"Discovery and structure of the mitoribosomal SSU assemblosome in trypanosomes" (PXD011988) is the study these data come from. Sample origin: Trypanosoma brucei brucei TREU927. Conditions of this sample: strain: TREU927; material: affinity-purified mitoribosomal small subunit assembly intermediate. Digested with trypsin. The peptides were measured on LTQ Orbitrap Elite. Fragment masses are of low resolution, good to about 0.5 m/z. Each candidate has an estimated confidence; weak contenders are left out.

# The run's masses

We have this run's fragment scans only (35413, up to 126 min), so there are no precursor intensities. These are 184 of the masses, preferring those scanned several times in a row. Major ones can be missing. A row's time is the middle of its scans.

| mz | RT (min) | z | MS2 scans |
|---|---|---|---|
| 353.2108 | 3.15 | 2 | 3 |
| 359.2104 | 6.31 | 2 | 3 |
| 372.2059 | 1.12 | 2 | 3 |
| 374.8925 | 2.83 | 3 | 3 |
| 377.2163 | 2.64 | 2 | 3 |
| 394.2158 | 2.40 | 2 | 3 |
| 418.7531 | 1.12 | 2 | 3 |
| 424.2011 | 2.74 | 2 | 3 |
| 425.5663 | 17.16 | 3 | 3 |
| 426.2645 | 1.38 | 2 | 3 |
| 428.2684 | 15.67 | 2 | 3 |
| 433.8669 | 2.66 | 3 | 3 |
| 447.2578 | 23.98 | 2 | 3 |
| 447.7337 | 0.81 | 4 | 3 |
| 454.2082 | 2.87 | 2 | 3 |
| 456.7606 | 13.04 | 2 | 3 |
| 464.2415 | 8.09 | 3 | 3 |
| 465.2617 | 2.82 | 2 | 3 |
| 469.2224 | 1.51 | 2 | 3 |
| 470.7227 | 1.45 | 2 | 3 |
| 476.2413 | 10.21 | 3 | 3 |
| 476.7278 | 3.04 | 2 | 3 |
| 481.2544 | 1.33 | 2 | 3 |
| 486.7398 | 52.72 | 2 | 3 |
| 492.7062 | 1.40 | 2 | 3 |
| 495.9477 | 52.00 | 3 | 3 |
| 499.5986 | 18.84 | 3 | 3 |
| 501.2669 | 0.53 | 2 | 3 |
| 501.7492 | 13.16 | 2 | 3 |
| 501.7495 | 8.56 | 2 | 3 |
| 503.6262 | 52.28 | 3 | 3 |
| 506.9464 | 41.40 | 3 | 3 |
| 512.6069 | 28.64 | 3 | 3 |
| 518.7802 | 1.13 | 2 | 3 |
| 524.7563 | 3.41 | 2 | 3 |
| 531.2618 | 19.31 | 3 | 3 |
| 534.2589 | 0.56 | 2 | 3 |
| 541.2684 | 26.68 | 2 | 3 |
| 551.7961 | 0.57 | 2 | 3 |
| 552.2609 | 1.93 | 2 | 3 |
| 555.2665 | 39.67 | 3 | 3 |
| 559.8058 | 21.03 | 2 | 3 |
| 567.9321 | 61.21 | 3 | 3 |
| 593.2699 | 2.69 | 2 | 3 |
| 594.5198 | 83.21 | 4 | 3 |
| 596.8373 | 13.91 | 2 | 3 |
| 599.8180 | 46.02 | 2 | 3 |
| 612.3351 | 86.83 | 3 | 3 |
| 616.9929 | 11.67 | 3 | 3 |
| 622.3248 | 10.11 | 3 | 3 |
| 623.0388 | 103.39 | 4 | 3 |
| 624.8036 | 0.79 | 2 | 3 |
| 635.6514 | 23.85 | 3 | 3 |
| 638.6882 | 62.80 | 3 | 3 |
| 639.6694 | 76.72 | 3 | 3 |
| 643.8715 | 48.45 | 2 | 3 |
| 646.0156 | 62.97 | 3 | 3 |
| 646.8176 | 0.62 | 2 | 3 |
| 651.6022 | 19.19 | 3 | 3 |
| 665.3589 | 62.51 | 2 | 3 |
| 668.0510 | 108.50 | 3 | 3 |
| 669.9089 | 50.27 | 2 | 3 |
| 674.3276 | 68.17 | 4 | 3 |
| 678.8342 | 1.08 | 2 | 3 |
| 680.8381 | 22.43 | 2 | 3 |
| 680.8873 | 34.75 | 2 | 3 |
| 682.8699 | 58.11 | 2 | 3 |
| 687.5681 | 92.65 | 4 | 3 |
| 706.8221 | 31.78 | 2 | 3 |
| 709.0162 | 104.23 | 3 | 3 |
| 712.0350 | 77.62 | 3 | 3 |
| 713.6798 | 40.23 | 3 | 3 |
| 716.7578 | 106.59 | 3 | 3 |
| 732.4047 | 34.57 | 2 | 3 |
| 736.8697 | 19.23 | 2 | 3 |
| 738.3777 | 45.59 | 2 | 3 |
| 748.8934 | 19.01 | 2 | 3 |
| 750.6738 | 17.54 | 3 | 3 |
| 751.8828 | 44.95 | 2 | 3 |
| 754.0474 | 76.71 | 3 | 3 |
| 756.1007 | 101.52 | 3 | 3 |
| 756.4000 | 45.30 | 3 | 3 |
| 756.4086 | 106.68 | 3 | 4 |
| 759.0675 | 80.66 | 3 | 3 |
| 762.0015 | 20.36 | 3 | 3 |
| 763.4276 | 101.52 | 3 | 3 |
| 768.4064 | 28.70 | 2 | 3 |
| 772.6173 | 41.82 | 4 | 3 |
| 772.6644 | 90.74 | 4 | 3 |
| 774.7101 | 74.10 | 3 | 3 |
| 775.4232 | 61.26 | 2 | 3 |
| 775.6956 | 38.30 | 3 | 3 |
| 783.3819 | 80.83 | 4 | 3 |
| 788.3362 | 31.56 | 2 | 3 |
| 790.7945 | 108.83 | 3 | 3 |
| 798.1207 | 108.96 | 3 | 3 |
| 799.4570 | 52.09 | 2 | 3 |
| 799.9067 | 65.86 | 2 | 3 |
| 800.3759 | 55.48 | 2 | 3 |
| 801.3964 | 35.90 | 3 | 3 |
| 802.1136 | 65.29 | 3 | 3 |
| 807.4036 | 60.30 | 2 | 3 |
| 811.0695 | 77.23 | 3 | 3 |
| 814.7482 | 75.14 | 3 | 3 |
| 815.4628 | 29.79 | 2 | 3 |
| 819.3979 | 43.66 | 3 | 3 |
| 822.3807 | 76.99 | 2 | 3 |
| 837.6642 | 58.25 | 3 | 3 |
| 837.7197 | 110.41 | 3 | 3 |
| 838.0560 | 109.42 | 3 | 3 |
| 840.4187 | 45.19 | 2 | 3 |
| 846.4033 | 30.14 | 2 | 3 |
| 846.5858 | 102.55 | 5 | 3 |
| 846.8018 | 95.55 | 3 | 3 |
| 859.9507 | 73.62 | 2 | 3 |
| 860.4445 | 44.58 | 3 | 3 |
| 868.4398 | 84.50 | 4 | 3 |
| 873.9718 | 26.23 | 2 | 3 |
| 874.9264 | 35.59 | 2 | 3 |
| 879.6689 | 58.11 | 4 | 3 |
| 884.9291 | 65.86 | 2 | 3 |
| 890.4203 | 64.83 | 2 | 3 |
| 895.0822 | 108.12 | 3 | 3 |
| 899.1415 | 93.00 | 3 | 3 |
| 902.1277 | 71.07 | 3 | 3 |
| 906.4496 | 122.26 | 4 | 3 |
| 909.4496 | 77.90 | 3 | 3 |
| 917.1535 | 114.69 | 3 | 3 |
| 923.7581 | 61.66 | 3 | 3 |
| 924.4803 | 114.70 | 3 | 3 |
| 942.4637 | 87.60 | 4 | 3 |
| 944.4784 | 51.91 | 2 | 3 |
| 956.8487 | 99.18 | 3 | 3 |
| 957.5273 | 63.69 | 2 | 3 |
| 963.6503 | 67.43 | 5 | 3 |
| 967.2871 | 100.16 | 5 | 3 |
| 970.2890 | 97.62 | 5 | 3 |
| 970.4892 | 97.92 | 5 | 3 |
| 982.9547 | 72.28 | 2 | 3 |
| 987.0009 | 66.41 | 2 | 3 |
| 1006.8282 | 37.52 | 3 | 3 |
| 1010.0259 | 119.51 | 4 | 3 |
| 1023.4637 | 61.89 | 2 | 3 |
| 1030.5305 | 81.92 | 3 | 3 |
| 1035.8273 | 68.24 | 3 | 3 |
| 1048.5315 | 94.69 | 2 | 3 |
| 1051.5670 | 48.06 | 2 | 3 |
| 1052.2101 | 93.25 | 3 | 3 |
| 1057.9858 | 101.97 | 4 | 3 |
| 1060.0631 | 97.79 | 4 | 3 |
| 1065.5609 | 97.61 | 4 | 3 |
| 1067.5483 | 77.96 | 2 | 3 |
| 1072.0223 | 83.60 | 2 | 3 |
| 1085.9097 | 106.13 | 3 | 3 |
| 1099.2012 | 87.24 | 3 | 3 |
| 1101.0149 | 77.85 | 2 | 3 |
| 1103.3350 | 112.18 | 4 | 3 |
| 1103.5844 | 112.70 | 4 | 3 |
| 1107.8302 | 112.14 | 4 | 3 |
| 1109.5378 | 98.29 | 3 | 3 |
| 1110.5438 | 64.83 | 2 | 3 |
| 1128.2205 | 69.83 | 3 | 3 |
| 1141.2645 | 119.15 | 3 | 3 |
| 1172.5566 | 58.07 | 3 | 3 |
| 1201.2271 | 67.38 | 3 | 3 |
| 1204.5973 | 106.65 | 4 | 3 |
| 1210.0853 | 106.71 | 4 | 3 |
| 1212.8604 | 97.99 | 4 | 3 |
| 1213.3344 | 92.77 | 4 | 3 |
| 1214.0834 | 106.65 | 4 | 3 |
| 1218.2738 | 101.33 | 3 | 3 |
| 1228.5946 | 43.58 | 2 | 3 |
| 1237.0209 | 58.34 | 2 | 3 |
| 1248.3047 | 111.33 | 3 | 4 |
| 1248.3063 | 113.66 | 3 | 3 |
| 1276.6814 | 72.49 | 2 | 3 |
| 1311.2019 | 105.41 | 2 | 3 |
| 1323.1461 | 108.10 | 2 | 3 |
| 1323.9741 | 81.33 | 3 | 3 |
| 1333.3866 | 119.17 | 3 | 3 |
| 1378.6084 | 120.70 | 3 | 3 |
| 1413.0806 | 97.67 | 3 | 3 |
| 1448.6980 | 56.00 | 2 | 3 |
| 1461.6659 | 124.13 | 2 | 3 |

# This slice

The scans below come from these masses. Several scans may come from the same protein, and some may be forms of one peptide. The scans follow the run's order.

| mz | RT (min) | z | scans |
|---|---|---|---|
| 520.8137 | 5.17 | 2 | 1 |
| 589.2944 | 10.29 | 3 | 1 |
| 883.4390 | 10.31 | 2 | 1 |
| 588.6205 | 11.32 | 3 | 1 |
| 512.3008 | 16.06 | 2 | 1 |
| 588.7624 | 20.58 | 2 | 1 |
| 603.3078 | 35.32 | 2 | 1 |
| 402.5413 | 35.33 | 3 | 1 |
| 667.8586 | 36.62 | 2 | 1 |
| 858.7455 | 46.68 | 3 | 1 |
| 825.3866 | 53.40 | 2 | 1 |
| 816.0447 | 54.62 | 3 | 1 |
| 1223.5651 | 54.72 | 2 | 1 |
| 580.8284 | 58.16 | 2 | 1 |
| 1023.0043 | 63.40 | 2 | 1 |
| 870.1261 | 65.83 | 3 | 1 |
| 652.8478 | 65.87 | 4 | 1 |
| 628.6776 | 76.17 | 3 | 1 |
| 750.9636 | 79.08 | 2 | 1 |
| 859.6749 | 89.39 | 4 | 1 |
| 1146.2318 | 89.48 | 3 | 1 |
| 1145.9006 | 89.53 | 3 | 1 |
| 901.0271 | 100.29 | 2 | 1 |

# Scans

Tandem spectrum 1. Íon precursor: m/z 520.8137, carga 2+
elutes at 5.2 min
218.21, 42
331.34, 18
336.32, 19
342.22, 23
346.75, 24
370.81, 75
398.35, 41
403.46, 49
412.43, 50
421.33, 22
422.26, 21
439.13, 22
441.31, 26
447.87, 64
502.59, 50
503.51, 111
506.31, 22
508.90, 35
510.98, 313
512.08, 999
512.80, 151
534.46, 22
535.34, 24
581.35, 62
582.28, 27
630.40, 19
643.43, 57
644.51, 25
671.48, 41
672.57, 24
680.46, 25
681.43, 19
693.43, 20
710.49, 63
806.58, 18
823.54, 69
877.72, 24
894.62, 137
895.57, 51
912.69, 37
Labelled peaks: 218.21 y2 +AK, 331.34 y3 +L, 643.43 y6 +PSQ, 912.69 y8 +LR, 398.35 b3 +QLR, 710.49 b6 +PSQ, 823.54 b7 +L, 894.62 b8 +A, 441.31 y4-H2O, 693.43 b6-NH3, 806.58 b7-NH3, 512.08 precursor-H2O^2, 644.51 y6 M+1
Assignment: QLRPSQLAK, probability 99%
Protein: Uncharacterized protein (Tb06.2N9.850, Q584W3)

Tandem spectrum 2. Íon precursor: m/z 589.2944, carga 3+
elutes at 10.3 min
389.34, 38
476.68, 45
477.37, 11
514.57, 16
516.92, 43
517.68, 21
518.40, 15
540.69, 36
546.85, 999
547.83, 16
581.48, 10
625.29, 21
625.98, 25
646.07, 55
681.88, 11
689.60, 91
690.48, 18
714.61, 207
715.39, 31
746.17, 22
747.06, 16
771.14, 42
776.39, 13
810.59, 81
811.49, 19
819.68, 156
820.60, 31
Labelled peaks: 389.34 y3 +IEK, 516.92 y9^2, 646.07 y11^2 +EE, 714.61 y12^2 +H, 476.68 y12^3, 771.14 y13^2 +L, 819.68 y14^2 +P, 546.85 y14^3, 689.60 b13^2, 746.17 b14^2 +I, 810.59 b15^2 or y14-H2O^2
Assignment: GAPLHEESGREVDIEK, probability 99%
Protein: Uncharacterized protein (Tb06.2N9.850, Q584W3)

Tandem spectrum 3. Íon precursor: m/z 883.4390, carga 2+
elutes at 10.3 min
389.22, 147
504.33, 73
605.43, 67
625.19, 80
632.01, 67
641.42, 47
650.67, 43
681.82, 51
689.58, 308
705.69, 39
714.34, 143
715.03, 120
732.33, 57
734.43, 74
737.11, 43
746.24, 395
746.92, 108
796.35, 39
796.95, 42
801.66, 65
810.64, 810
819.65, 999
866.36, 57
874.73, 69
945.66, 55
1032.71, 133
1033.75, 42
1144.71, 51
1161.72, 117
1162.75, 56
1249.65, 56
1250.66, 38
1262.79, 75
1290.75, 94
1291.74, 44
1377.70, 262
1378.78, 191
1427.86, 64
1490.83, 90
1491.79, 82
Same neutral mass as scan 2, at another charge and at about the same time. Shared peaks include scan 2's b13^2, b14^2, y3 and y14^2.
Labelled peaks: 389.22 y3 +IEK, 504.33 y4 +D, 945.66 y8, 1032.71 y9 +S, 1161.72 y10 +E, 1290.75 y11 +E, 1427.86 y12 +H, 819.65 y14^2 +PL, 605.43 b6, 734.43 b7 +E, 1262.79 b12, 632.01 b12^2, 1377.70 b13 +D, 689.58 b13^2, 1490.83 b14 +I, 746.24 b14^2, 1144.71 y10-NH3, 714.34 y12^2 or y6-H2O, 810.64 b15^2 or y14-H2O^2, 874.73 precursor-H2O^2, 1033.75 y9 M+1, 1162.75 y10 M+1, 1291.74 y11 M+1, 1378.78 b13 M+1, 1491.79 b14 M+1
Assignment: GAPLHEESGREVDIEK, probability 99%
Protein: Uncharacterized protein (Tb06.2N9.850, Q584W3)

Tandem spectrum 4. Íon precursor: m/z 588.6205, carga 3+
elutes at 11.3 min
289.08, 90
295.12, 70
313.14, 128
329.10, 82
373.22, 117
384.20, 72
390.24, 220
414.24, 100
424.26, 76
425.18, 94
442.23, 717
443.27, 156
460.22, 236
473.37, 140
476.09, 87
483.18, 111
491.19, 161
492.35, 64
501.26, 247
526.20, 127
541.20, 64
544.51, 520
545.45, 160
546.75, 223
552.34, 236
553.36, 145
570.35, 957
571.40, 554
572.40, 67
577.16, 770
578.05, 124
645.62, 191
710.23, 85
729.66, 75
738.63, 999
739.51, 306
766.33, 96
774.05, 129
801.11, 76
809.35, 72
Labelled peaks: 766.33 y7, 476.09 y9^2 +AI, 544.51 y10^2 +H, 645.62 y12^2 +SD, 710.23 y13^2 +E, 738.63 y14^2 +G, 289.08 b2 +C[+57.0215]Q, 774.05 b14^2, 809.35 b15^2 +A, 313.14 y3-H2O, 329.10 b3-NH3
Assignment: C[+57.0215]QGESDHAINHLAIAK, probability 99%
Protein: 40S ribosomal protein S21, putative (Tb11.02.4350, Q385B9)

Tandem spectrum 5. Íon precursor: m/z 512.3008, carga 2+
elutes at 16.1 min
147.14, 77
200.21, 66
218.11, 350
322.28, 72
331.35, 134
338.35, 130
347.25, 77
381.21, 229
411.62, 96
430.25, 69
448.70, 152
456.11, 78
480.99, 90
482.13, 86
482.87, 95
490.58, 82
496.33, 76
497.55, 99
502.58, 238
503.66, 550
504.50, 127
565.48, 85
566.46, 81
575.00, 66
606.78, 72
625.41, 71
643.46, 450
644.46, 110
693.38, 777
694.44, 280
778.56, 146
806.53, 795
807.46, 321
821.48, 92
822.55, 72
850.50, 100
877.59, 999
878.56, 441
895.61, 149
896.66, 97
Relative to scan 1, this peptide measures about 17.03 Da lighter. The peaks in common include scan 1's y2, y3 and y6. Shifted by that mass: that scan's b3 to 381.21, b6 to 693.38, b7 to 806.53, b8 to 877.59.
Labelled peaks: 147.14 y1 +K, 218.11 y2 +A, 331.35 y3 +L, 643.46 y6 +PSQ, 322.28 y6^2, 381.21 b3 +[-17.0265]-QLR, 565.48 b5 +PS, 693.38 b6 +Q, 347.25 b6^2, 806.53 b7 +L, 877.59 b8 +A, 200.21 y2-H2O, 625.41 y6-H2O, 895.61 y8-NH3, 778.56 a7, 503.66 precursor-H2O^2, 644.46 y6 M+1, 694.44 b6 M+1, 807.46 b7 M+1, 878.56 b8 M+1, 896.66 y8-NH3 M+1
Assignment: [-17.0265]-QLRPSQLAK, probability 99%
Protein: Uncharacterized protein (Tb06.2N9.850, Q584W3)

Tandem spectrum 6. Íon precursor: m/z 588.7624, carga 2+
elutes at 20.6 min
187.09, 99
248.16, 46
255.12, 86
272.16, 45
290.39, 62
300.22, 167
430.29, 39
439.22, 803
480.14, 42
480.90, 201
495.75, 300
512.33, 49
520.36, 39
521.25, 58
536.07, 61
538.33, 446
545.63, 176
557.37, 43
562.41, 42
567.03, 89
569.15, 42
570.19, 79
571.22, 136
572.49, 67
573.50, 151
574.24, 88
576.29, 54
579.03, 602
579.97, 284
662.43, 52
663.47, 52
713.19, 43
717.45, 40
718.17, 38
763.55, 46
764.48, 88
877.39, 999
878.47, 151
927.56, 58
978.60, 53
Labelled peaks: 536.07 y4, 877.39 y7 +PDE, 439.22 y7^2, 495.75 y8^2 +L, 187.09 b2 +DA, 300.22 b3 +L, 512.33 b5 +PD, 272.16 a3, 878.47 y7 M+1
Assignment: DALPDEETMR, probability 65%
Protein: [acyl-carrier-protein] S-malonyltransferase (Tb09.211.3020, Q38DK4), if the peptide is right

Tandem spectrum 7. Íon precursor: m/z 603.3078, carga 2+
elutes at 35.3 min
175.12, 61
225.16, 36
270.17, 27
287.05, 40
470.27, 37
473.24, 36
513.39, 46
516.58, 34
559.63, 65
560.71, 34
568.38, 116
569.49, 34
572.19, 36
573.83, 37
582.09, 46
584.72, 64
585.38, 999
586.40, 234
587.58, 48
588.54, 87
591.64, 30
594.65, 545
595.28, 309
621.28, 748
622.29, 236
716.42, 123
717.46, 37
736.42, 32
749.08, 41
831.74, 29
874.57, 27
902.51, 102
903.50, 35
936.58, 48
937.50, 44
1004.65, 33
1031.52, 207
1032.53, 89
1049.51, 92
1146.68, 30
Labelled peaks: 175.12 y1 +R, 621.28 y4 +MWE, 736.42 y5 +D, 936.58 y7 +SL, 1049.51 y8 +L, 270.17 b2 +RL, 470.27 b4 +SL, 585.38 b5 +D, 716.42 b6 +M, 902.51 b7 +W, 1031.52 b8 +E, 287.05 y2-NH3, 473.24 y3-NH3, 568.38 b5-NH3, 874.57 a7, 594.65 precursor-H2O^2, 595.28 precursor-NH3^2, 569.49 b5-NH3 M+1, 586.40 b5 M+1, 622.29 y4 M+1, 717.46 b6 M+1, 903.50 b7 M+1
Assignment: RLSLDMWER, probability 99%
Protein: Uncharacterized protein (Tb06.2N9.850, Q584W3)

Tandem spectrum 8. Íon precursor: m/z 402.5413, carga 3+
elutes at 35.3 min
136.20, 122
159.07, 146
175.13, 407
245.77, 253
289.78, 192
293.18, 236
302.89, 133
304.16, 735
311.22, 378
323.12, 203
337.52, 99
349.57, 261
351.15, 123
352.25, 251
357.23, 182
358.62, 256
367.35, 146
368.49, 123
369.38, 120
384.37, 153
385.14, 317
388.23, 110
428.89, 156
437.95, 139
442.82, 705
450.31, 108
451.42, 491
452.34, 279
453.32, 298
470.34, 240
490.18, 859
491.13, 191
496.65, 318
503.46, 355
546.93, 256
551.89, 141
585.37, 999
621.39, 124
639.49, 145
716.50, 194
The same neutral mass as scan 7, in a different charge state and at about the same time. Recurring here: that scan's b4, b5, b6, y1 and y4.
Labelled peaks: 175.13 y1 +R, 304.16 y2 +E, 490.18 y3 +W, 245.77 y3^2, 621.39 y4 +M, 311.22 y4^2, 357.23 b3 +RLS, 470.34 b4 +L, 585.37 b5 +D, 293.18 b5^2, 716.50 b6 +M, 358.62 b6^2, 442.82 b7-H2O^2, 159.07 imm. W, 491.13 y3 M+1
Assignment: RLSLDMWER, probability 99%
Protein: Uncharacterized protein (Tb06.2N9.850, Q584W3)

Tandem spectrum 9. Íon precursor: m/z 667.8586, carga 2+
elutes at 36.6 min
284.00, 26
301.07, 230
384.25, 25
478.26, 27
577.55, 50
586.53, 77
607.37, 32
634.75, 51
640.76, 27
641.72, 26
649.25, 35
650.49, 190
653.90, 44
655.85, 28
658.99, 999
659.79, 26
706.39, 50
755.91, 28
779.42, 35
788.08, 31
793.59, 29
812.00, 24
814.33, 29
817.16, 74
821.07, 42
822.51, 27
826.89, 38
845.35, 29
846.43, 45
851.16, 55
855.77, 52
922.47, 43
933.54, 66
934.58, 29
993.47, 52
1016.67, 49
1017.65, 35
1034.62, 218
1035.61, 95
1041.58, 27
Labelled peaks: 478.26 y4, 607.37 y5 +E, 706.39 y6 +V, 933.54 y8 +NL, 1034.62 y9 +T, 301.07 b2 +YH, 1041.58 b9, 1016.67 y9-H2O, 384.25 b3-H2O, 658.99 precursor-H2O^2, 934.58 y8 M+1, 1035.61 y9 M+1
Assignment: YHTNLVELAFK, probability 99%
Protein: [acyl-carrier-protein] S-malonyltransferase (Tb09.211.3020, Q38DK4)

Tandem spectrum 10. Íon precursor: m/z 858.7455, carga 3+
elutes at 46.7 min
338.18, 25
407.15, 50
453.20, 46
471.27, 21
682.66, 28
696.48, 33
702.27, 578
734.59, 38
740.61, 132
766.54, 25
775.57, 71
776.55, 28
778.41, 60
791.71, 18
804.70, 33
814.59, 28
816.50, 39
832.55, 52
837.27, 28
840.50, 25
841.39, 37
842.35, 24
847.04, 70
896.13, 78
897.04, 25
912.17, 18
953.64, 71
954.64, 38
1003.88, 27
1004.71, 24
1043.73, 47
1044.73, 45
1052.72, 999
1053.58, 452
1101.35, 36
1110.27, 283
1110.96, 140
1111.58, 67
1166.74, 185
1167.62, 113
Labelled peaks: 841.39 y7, 682.66 y11^2, 775.57 y12^2 +W, 896.13 y14^2 +QL, 953.64 y15^2 +D, 1003.88 y16^2 +T, 1052.72 y17^2 +P, 702.27 y17^3, 1110.27 y18^2 +D, 740.61 y18^3, 1166.74 y19^2 +L, 471.27 b4, 338.18 b3-H2O, 453.20 b4-H2O, 842.35 y7 M+1
Assignment: ELLDPTDQLWC[+57.0215]TTC[+57.0215]HMAVQKK, probability 99%
Protein: Uncharacterized protein (Tb06.2N9.850, Q584W3)

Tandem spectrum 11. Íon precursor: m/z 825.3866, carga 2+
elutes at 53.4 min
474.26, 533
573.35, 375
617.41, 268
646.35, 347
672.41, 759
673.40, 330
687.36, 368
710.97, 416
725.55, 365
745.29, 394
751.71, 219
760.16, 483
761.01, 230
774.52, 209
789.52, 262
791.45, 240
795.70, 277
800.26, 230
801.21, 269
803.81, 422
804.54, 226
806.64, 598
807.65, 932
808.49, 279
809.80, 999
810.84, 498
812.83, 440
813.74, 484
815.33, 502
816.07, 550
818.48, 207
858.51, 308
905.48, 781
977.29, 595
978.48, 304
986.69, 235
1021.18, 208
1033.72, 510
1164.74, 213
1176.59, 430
Labelled peaks: 474.26 y4, 573.35 y5 +V, 687.36 y6 +N, 818.48 y7 +M, 905.48 y8 +S, 1033.72 y9 +Q, 1164.74 y10 +M, 617.41 b6, 745.29 b7 +Q, 1176.59 b11
Assignment: DALDAMQSMNVGEIR, probability 99%
Protein: [acyl-carrier-protein] S-malonyltransferase (Tb09.211.3020, Q38DK4)

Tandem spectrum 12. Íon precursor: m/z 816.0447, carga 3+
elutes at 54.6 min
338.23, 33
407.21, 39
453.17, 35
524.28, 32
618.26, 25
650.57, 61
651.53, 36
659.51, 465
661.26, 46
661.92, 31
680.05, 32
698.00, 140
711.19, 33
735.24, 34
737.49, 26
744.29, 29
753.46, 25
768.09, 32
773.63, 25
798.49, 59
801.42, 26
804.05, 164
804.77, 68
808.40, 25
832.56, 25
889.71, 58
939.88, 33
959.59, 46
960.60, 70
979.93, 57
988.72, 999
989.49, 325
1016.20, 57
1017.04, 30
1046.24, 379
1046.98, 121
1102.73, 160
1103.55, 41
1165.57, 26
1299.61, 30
Against scan 10, the neutral mass is about 128.10 Da lighter. Shifted by that mass, divided by the ion's charge: scan 10's y11^2 to 618.26 (y10^2 here), y15^2 to 889.71 (y14^2 here), y16^2 to 939.88 (y15^2 here), y17^2 to 988.72 (y16^2 here), y17^3 to 659.51 (y16^3 here).
Labelled peaks: 618.26 y10^2, 768.09 y12^2 +LW, 889.71 y14^2 +DQ, 939.88 y15^2 +T, 988.72 y16^2 +P, 659.51 y16^3, 1046.24 y17^2 +D, 698.00 y17^3, 1102.73 y18^2 +L, 338.23 b3-H2O, 453.17 b4-H2O
Assignment: ELLDPTDQLWC[+57.0215]TTC[+57.0215]HMAVQK, probability 90%
Protein: Uncharacterized protein (Tb06.2N9.850, Q584W3)

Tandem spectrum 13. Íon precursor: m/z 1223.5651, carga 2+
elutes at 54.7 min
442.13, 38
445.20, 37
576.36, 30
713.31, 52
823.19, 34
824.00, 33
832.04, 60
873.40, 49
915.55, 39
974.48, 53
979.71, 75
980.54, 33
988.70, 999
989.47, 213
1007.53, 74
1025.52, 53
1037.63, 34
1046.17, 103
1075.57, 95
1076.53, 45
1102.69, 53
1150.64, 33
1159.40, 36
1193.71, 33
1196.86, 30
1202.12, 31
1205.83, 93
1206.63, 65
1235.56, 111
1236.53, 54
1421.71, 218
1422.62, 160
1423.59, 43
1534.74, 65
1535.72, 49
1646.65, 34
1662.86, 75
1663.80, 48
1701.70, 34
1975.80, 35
Same neutral mass as scan 12, at another charge and at about the same time. Shared peaks include that scan's y16^2, y17^2 and y18^2.
Labelled peaks: 445.20 y4, 576.36 y5 +M, 713.31 y6 +H, 873.40 y7 +C[+57.0215], 974.48 y8 +T, 1075.57 y9 +T, 1235.56 y10 +C[+57.0215], 1421.71 y11 +W, 1534.74 y12 +L, 1662.86 y13 +Q, 832.04 y13^2, 1975.80 y16 +PTD, 988.70 y16^2, 1046.17 y17^2 +D, 1102.69 y18^2 +L, 1025.52 b9, 1007.53 b9-H2O, 1193.71 b10-H2O, 1076.53 y9 M+1, 1236.53 y10 M+1, 1422.62 y11 M+1, 1535.72 y12 M+1, 1663.80 y13 M+1
Assignment: ELLDPTDQLWC[+57.0215]TTC[+57.0215]HMAVQK, probability 99%
Protein: Uncharacterized protein (Tb06.2N9.850, Q584W3)

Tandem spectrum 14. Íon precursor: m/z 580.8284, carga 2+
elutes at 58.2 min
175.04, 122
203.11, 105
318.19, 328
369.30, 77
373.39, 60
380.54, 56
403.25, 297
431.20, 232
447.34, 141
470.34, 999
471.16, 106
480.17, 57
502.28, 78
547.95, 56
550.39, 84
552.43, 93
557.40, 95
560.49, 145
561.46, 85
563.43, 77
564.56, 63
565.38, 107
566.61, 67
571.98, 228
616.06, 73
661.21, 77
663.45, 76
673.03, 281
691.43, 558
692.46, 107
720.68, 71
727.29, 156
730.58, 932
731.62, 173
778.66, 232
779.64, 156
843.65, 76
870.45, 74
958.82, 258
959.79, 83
Labelled peaks: 373.39 y3 +VVR, 470.34 y4 +P, 730.58 y6 +FL, 843.65 y7 +L, 203.11 b2 +AM, 318.19 b3 +D, 431.20 b4 +L, 691.43 b6 +FL, 565.38 y5-H2O, 870.45 b8-NH3, 403.25 a4, 663.45 a6, 175.04 a2 or y1, 571.98 precursor-H2O^2, 471.16 y4 M+1, 692.46 b6 M+1, 731.62 y6 M+1
Assignment: AMDLFLPVVR, probability 99%
Protein: [acyl-carrier-protein] S-malonyltransferase (Tb09.211.3020, Q38DK4)

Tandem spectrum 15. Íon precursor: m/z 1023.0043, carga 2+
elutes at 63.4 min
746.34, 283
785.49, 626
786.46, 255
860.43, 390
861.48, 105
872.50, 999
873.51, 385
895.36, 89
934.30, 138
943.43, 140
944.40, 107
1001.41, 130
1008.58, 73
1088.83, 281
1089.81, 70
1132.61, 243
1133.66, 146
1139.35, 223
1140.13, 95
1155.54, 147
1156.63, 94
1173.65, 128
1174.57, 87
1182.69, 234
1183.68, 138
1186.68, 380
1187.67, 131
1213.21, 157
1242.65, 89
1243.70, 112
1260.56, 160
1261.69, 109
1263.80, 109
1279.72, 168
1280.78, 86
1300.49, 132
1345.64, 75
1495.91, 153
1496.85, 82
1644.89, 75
Labelled peaks: -
Assignment: no confident match

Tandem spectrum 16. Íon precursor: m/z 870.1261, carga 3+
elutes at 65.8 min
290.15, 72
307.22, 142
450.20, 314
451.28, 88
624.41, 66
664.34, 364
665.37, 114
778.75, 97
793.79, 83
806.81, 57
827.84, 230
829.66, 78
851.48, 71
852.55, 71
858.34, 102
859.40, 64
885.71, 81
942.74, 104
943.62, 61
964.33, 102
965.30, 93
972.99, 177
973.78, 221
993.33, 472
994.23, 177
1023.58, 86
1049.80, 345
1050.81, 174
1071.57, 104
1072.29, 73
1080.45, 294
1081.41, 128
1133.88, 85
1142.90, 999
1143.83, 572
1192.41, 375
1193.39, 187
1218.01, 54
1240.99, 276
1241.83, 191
Labelled peaks: 450.20 y3 +FQR, 664.34 y5 +VD, 1023.58 y8 +PFD, 778.75 y13^2, 885.71 y15^2 +LT, 942.74 y16^2 +N, 993.33 y17^2 +T, 1049.80 y18^2 +L, 1142.90 y19^2 +W, 1192.41 y20^2 +V, 1240.99 y21^2 +P, 827.84 y21^3, 624.41 b5, 793.79 b14^2, 972.99 b17^2 +PFD, 1080.45 b19^2 +VD, 1218.01 b21^2 +FQ, 307.22 b3-H2O, 451.28 y3 M+1, 665.37 y5 M+1
Assignment: KPVWLTNLTGTAFRPFDVDFQR, probability 99%
Protein: [acyl-carrier-protein] S-malonyltransferase (Tb09.211.3020, Q38DK4)

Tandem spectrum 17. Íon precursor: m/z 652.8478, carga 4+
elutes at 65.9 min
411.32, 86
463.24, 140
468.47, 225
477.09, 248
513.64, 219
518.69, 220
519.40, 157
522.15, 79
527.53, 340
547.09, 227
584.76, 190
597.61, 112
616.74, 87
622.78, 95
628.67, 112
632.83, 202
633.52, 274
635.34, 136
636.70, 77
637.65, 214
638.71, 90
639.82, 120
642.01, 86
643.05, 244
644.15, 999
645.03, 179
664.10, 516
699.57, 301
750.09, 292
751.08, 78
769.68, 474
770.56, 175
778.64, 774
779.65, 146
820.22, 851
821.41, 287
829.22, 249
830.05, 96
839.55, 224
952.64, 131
Labelled peaks: 699.57 y11^2, 750.09 y12^2 +T, 778.64 y13^2 +G, 829.22 y14^2 +T, 839.55 b7, 952.64 b8 +L, 477.09 b8^2, 527.53 b9^2 +T, 642.01 b12^2 +GTA, 597.61 b11-H2O^2, 664.10 y10^2 or y5, 769.68 b20^3 or y13-H2O^2
Assignment: KPVWLTNLTGTAFRPFDVDFQR, probability 99%
Protein: [acyl-carrier-protein] S-malonyltransferase (Tb09.211.3020, Q38DK4)

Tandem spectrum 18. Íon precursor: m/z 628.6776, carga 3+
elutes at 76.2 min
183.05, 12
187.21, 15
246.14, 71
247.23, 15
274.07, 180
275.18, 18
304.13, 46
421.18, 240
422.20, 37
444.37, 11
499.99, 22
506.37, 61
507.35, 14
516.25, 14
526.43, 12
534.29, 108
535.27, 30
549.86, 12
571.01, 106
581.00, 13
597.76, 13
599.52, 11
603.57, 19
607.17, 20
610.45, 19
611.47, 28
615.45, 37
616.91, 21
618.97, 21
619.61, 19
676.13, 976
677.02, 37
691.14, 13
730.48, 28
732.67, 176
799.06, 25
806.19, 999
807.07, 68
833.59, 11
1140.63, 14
Labelled peaks: 730.48 y6, 1140.63 y10, 571.01 y10^2, 676.13 y12^2 +PL, 732.67 y13^2 +I, 806.19 y14^2 +F, 274.07 b2 +SW, 421.18 b3 +F, 534.29 b4 +I, 615.45 y5-H2O, 246.14 a2, 506.37 a4, 535.27 b4 M+1
Assignment: SWFIPLPLSIPFHSSR, probability 90%
Protein: [acyl-carrier-protein] S-malonyltransferase (Tb09.211.3020, Q38DK4)

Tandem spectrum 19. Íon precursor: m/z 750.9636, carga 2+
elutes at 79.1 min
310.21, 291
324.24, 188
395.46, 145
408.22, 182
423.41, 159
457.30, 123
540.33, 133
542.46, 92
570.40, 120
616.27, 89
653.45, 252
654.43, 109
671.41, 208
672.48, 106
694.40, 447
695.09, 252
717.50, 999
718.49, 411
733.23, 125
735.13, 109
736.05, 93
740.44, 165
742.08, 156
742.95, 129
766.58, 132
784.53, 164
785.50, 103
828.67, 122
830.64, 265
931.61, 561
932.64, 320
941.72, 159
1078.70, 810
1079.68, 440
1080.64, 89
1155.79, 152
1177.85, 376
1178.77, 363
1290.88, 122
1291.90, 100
Labelled peaks: 408.22 y3 +FNK, 717.50 y6 +PIV, 830.64 y7 +I, 931.61 y8 +T, 1078.70 y9 +F, 1177.85 y10 +V, 1290.88 y11 +I, 694.40 y12^2 +P, 324.24 b3 +IPI, 423.41 b4 +V, 570.40 b5 +F, 671.41 b6 +T, 784.53 b7 +I, 457.30 y8-H2O^2, 653.45 b6-H2O, 766.58 b7-H2O, 542.46 a5, 742.08 precursor-H2O^2, 654.43 b6-H2O M+1, 672.48 b6 M+1, 718.49 y6 M+1, 785.50 b7 M+1, 932.64 y8 M+1, 1079.68 y9 M+1, 1291.90 y11 M+1
Assignment: IPIVFTIPIVFNK, probability 99%
Protein: Uncharacterized protein (Tb05.3C6.770, Q582B1)

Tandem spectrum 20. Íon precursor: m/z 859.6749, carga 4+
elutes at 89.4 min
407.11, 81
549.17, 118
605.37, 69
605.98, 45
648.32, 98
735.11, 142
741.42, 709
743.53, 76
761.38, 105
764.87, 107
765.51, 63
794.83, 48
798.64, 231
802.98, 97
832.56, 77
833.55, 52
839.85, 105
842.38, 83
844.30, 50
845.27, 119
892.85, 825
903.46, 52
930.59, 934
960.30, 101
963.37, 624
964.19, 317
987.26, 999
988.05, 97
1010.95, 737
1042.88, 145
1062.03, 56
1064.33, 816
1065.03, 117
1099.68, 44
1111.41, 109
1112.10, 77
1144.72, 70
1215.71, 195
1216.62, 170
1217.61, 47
Labelled peaks: 743.53 y6, 842.38 y7 +V, 1042.88 y18^2, 1111.41 y19^2 +H, 741.42 y19^3, 764.87 y20^3 +A, 845.27 y22^3 +QL, 892.85 y24^3 +AA, 930.59 y25^3 +L, 963.37 y26^3 +V, 987.26 y27^3 +A, 1010.95 y28^3 +A, 1064.33 y29^3 +C[+57.0215], 407.11 b3 +DMC[+57.0215], 549.17 b5 +AA, 648.32 b6 +V, 761.38 b7 +L, 832.56 b8 +A, 903.46 b9 +A, 1144.72 b11 +QL, 1215.71 b12 +A, 833.55 b8 M+1, 1216.62 b12 M+1
Assignment: DMC[+57.0215]AAVLAAQLAHPVQWIDVMDSAVFQHGVR, probability 90%
Protein: [acyl-carrier-protein] S-malonyltransferase (Tb09.211.3020, Q38DK4)

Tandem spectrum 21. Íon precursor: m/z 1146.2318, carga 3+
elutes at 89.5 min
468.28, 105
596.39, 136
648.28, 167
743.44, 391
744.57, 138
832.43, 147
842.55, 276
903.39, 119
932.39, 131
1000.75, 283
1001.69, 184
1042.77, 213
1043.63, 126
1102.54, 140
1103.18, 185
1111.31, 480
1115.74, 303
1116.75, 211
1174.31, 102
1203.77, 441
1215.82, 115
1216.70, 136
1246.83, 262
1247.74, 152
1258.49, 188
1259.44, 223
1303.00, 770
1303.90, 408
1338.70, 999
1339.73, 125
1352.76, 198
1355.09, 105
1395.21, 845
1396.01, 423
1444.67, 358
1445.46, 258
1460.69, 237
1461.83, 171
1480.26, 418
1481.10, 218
Compared with scan 20, this peptide measures about 1.00 Da heavier. Recurring here: that scan's b6, b8, b9, b12, y6, y7 and y19^2.
Labelled peaks: 468.28 y4, 596.39 y5 +Q, 743.44 y6 +F, 842.55 y7 +V, 1000.75 y9 +SA, 1115.74 y10 +D, 1246.83 y11 +M, 1460.69 y13 +DV, 1111.31 y19^2, 1203.77 y21^2 +LA, 1303.00 y23^2 +AQ, 1338.70 y24^2 +A, 1395.21 y25^2 +L, 1444.67 y26^2 +V, 1480.26 y27^2 +A, 648.28 b6, 832.43 b8 +LA, 903.39 b9 +A, 1215.82 b12 +QLA, 1352.76 b13 +H, 932.39 b17^2, 744.57 y6 M+1, 1001.69 y9 M+1, 1116.75 y10 M+1, 1247.74 y11 M+1, 1461.83 y13 M+1
Assignment: DMC[+57.0215]AAVLAAQLAHPVQ[+0.9840]WIDVMDSAVFQHGVR, probability 70%
Protein: [acyl-carrier-protein] S-malonyltransferase (Tb09.211.3020, Q38DK4), if the peptide is right

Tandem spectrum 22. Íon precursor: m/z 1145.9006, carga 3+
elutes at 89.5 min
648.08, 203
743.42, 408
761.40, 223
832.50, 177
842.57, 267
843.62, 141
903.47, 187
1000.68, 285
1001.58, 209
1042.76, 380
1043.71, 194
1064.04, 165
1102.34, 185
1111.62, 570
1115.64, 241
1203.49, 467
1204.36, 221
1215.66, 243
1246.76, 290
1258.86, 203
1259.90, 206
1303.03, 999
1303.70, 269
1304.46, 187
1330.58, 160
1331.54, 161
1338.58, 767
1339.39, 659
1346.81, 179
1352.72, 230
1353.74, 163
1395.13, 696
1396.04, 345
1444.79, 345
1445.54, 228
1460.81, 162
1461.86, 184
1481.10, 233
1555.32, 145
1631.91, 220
Same neutral mass as scan 20, at another charge and at about the same time. The peaks in common include scan 20's b7, b8, b9, b12, y6, y7, y18^2 and y29^3.
Labelled peaks: 743.42 y6, 842.57 y7 +V, 1000.68 y9 +SA, 1115.64 y10 +D, 1246.76 y11 +M, 1460.81 y13 +DV, 1042.76 y18^2, 1203.49 y21^2 +LAH, 1303.03 y23^2 +AQ, 1338.58 y24^2 +A, 1395.13 y25^2 +L, 1064.04 y29^3, 761.40 b7, 832.50 b8 +A, 903.47 b9 +A, 1215.66 b12 +QLA, 1352.72 b13 +H, 843.62 y7 M+1, 1001.58 y9 M+1, 1353.74 b13 M+1, 1461.86 y13 M+1
Assignment: DMC[+57.0215]AAVLAAQLAHPVQWIDVMDSAVFQHGVR, probability 90%
Protein: [acyl-carrier-protein] S-malonyltransferase (Tb09.211.3020, Q38DK4)

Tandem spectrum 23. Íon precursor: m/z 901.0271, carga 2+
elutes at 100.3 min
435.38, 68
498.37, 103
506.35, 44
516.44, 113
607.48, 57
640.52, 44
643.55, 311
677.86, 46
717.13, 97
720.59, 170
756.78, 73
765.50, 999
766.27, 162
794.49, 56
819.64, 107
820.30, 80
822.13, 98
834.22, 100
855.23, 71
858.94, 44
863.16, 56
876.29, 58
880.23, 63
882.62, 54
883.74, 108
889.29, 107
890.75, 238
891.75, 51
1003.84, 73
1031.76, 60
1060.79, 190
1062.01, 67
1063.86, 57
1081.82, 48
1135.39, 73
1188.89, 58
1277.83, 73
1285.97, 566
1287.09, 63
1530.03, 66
Labelled peaks: 435.38 y3 +LFR, 506.35 y4 +A, 607.48 y5 +T, 720.59 y6 +L, 819.64 y7 +V, 890.75 y8 +A, 1003.84 y9 +L, 1060.79 y10 +G, 1188.89 y11 +Q, 1285.97 y12 +P, 643.55 y12^2, 717.13 y13^2 +F, 1530.03 y14 +P, 765.50 y14^2, 822.13 y15^2 +L, 516.44 b5, 1081.82 b11, 498.37 b5-H2O, 1063.86 b11-H2O, 1277.83 b13-H2O, 883.74 a9, 891.75 y8 M+1, 1287.09 y12 M+1
Assignment: GTLPFPQGLAVLTALFR, probability 90%
Protein: Uncharacterized protein (Tb09.160.3260, Q38F77)

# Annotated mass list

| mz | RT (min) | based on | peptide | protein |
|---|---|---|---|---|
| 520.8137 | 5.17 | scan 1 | QLRPSQLAK | Tb06.2N9.850 |
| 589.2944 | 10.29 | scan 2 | GAPLHEESGREVDIEK | Tb06.2N9.850 |
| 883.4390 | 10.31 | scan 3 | GAPLHEESGREVDIEK | Tb06.2N9.850 |
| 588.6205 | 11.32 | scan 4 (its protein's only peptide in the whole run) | C[+57.0215]QGESDHAINHLAIAK | 40S ribosomal protein S21, putative (Q385B9) (rests on one peptide) |
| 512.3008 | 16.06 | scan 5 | [-17.0265]-QLRPSQLAK | Tb06.2N9.850 |
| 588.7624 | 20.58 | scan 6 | DALPDEETMR (uncertain) | [acyl-carrier-protein] S-malonyltransferase (Q38DK4), if the peptide is right |
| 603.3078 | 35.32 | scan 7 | RLSLDMWER | Tb06.2N9.850 |
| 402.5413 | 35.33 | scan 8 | RLSLDMWER | Tb06.2N9.850 |
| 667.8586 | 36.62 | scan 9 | YHTNLVELAFK | [acyl-carrier-protein] S-malonyltransferase (Q38DK4) |
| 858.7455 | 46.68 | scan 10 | ELLDPTDQLWC[+57.0215]TTC[+57.0215]HMAVQKK | Tb06.2N9.850 |
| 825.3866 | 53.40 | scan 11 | DALDAMQSMNVGEIR | [acyl-carrier-protein] S-malonyltransferase (Q38DK4) |
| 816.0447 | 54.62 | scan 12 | ELLDPTDQLWC[+57.0215]TTC[+57.0215]HMAVQK | Tb06.2N9.850 |
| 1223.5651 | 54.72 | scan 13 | ELLDPTDQLWC[+57.0215]TTC[+57.0215]HMAVQK | Tb06.2N9.850 |
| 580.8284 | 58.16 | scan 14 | AMDLFLPVVR | [acyl-carrier-protein] S-malonyltransferase (Q38DK4) |
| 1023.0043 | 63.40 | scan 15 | unlabelled | - |
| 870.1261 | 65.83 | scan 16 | KPVWLTNLTGTAFRPFDVDFQR | [acyl-carrier-protein] S-malonyltransferase (Q38DK4) |
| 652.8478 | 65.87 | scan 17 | KPVWLTNLTGTAFRPFDVDFQR | [acyl-carrier-protein] S-malonyltransferase (Q38DK4) |
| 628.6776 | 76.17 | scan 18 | SWFIPLPLSIPFHSSR | [acyl-carrier-protein] S-malonyltransferase (Q38DK4) |
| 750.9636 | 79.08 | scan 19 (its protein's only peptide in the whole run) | IPIVFTIPIVFNK | Tb05.3C6.770 (rests on one peptide) |
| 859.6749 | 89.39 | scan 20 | DMC[+57.0215]AAVLAAQLAHPVQWIDVMDSAVFQHGVR | [acyl-carrier-protein] S-malonyltransferase (Q38DK4) |
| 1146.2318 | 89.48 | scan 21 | DMC[+57.0215]AAVLAAQLAHPVQ[+0.9840]WIDVMDSAVFQHGVR (uncertain) | [acyl-carrier-protein] S-malonyltransferase (Q38DK4), if the peptide is right |
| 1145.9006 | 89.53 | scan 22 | DMC[+57.0215]AAVLAAQLAHPVQWIDVMDSAVFQHGVR | [acyl-carrier-protein] S-malonyltransferase (Q38DK4) |
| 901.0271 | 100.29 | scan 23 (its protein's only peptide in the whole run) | GTLPFPQGLAVLTALFR | Uncharacterized protein (Q38F77) (rests on one peptide) |

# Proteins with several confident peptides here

- Scans 1, 2, 3, 5, 7, 8, 10, 12 and 13: 5 peptides of Uncharacterized protein (Tb06.2N9.850, Q584W3). These scans cover residues 11-40, 63-71 and 74-89 of its 111 residues.
- Scans 9, 11, 14, 16, 17, 18, 20 and 22: 6 peptides of [acyl-carrier-protein] S-malonyltransferase (Tb09.211.3020, Q38DK4). These scans cover residues 348-363, 367-376, 411-447, 452-462 and 472-502 of its 550 residues. Scans 6 and 21 may belong here too.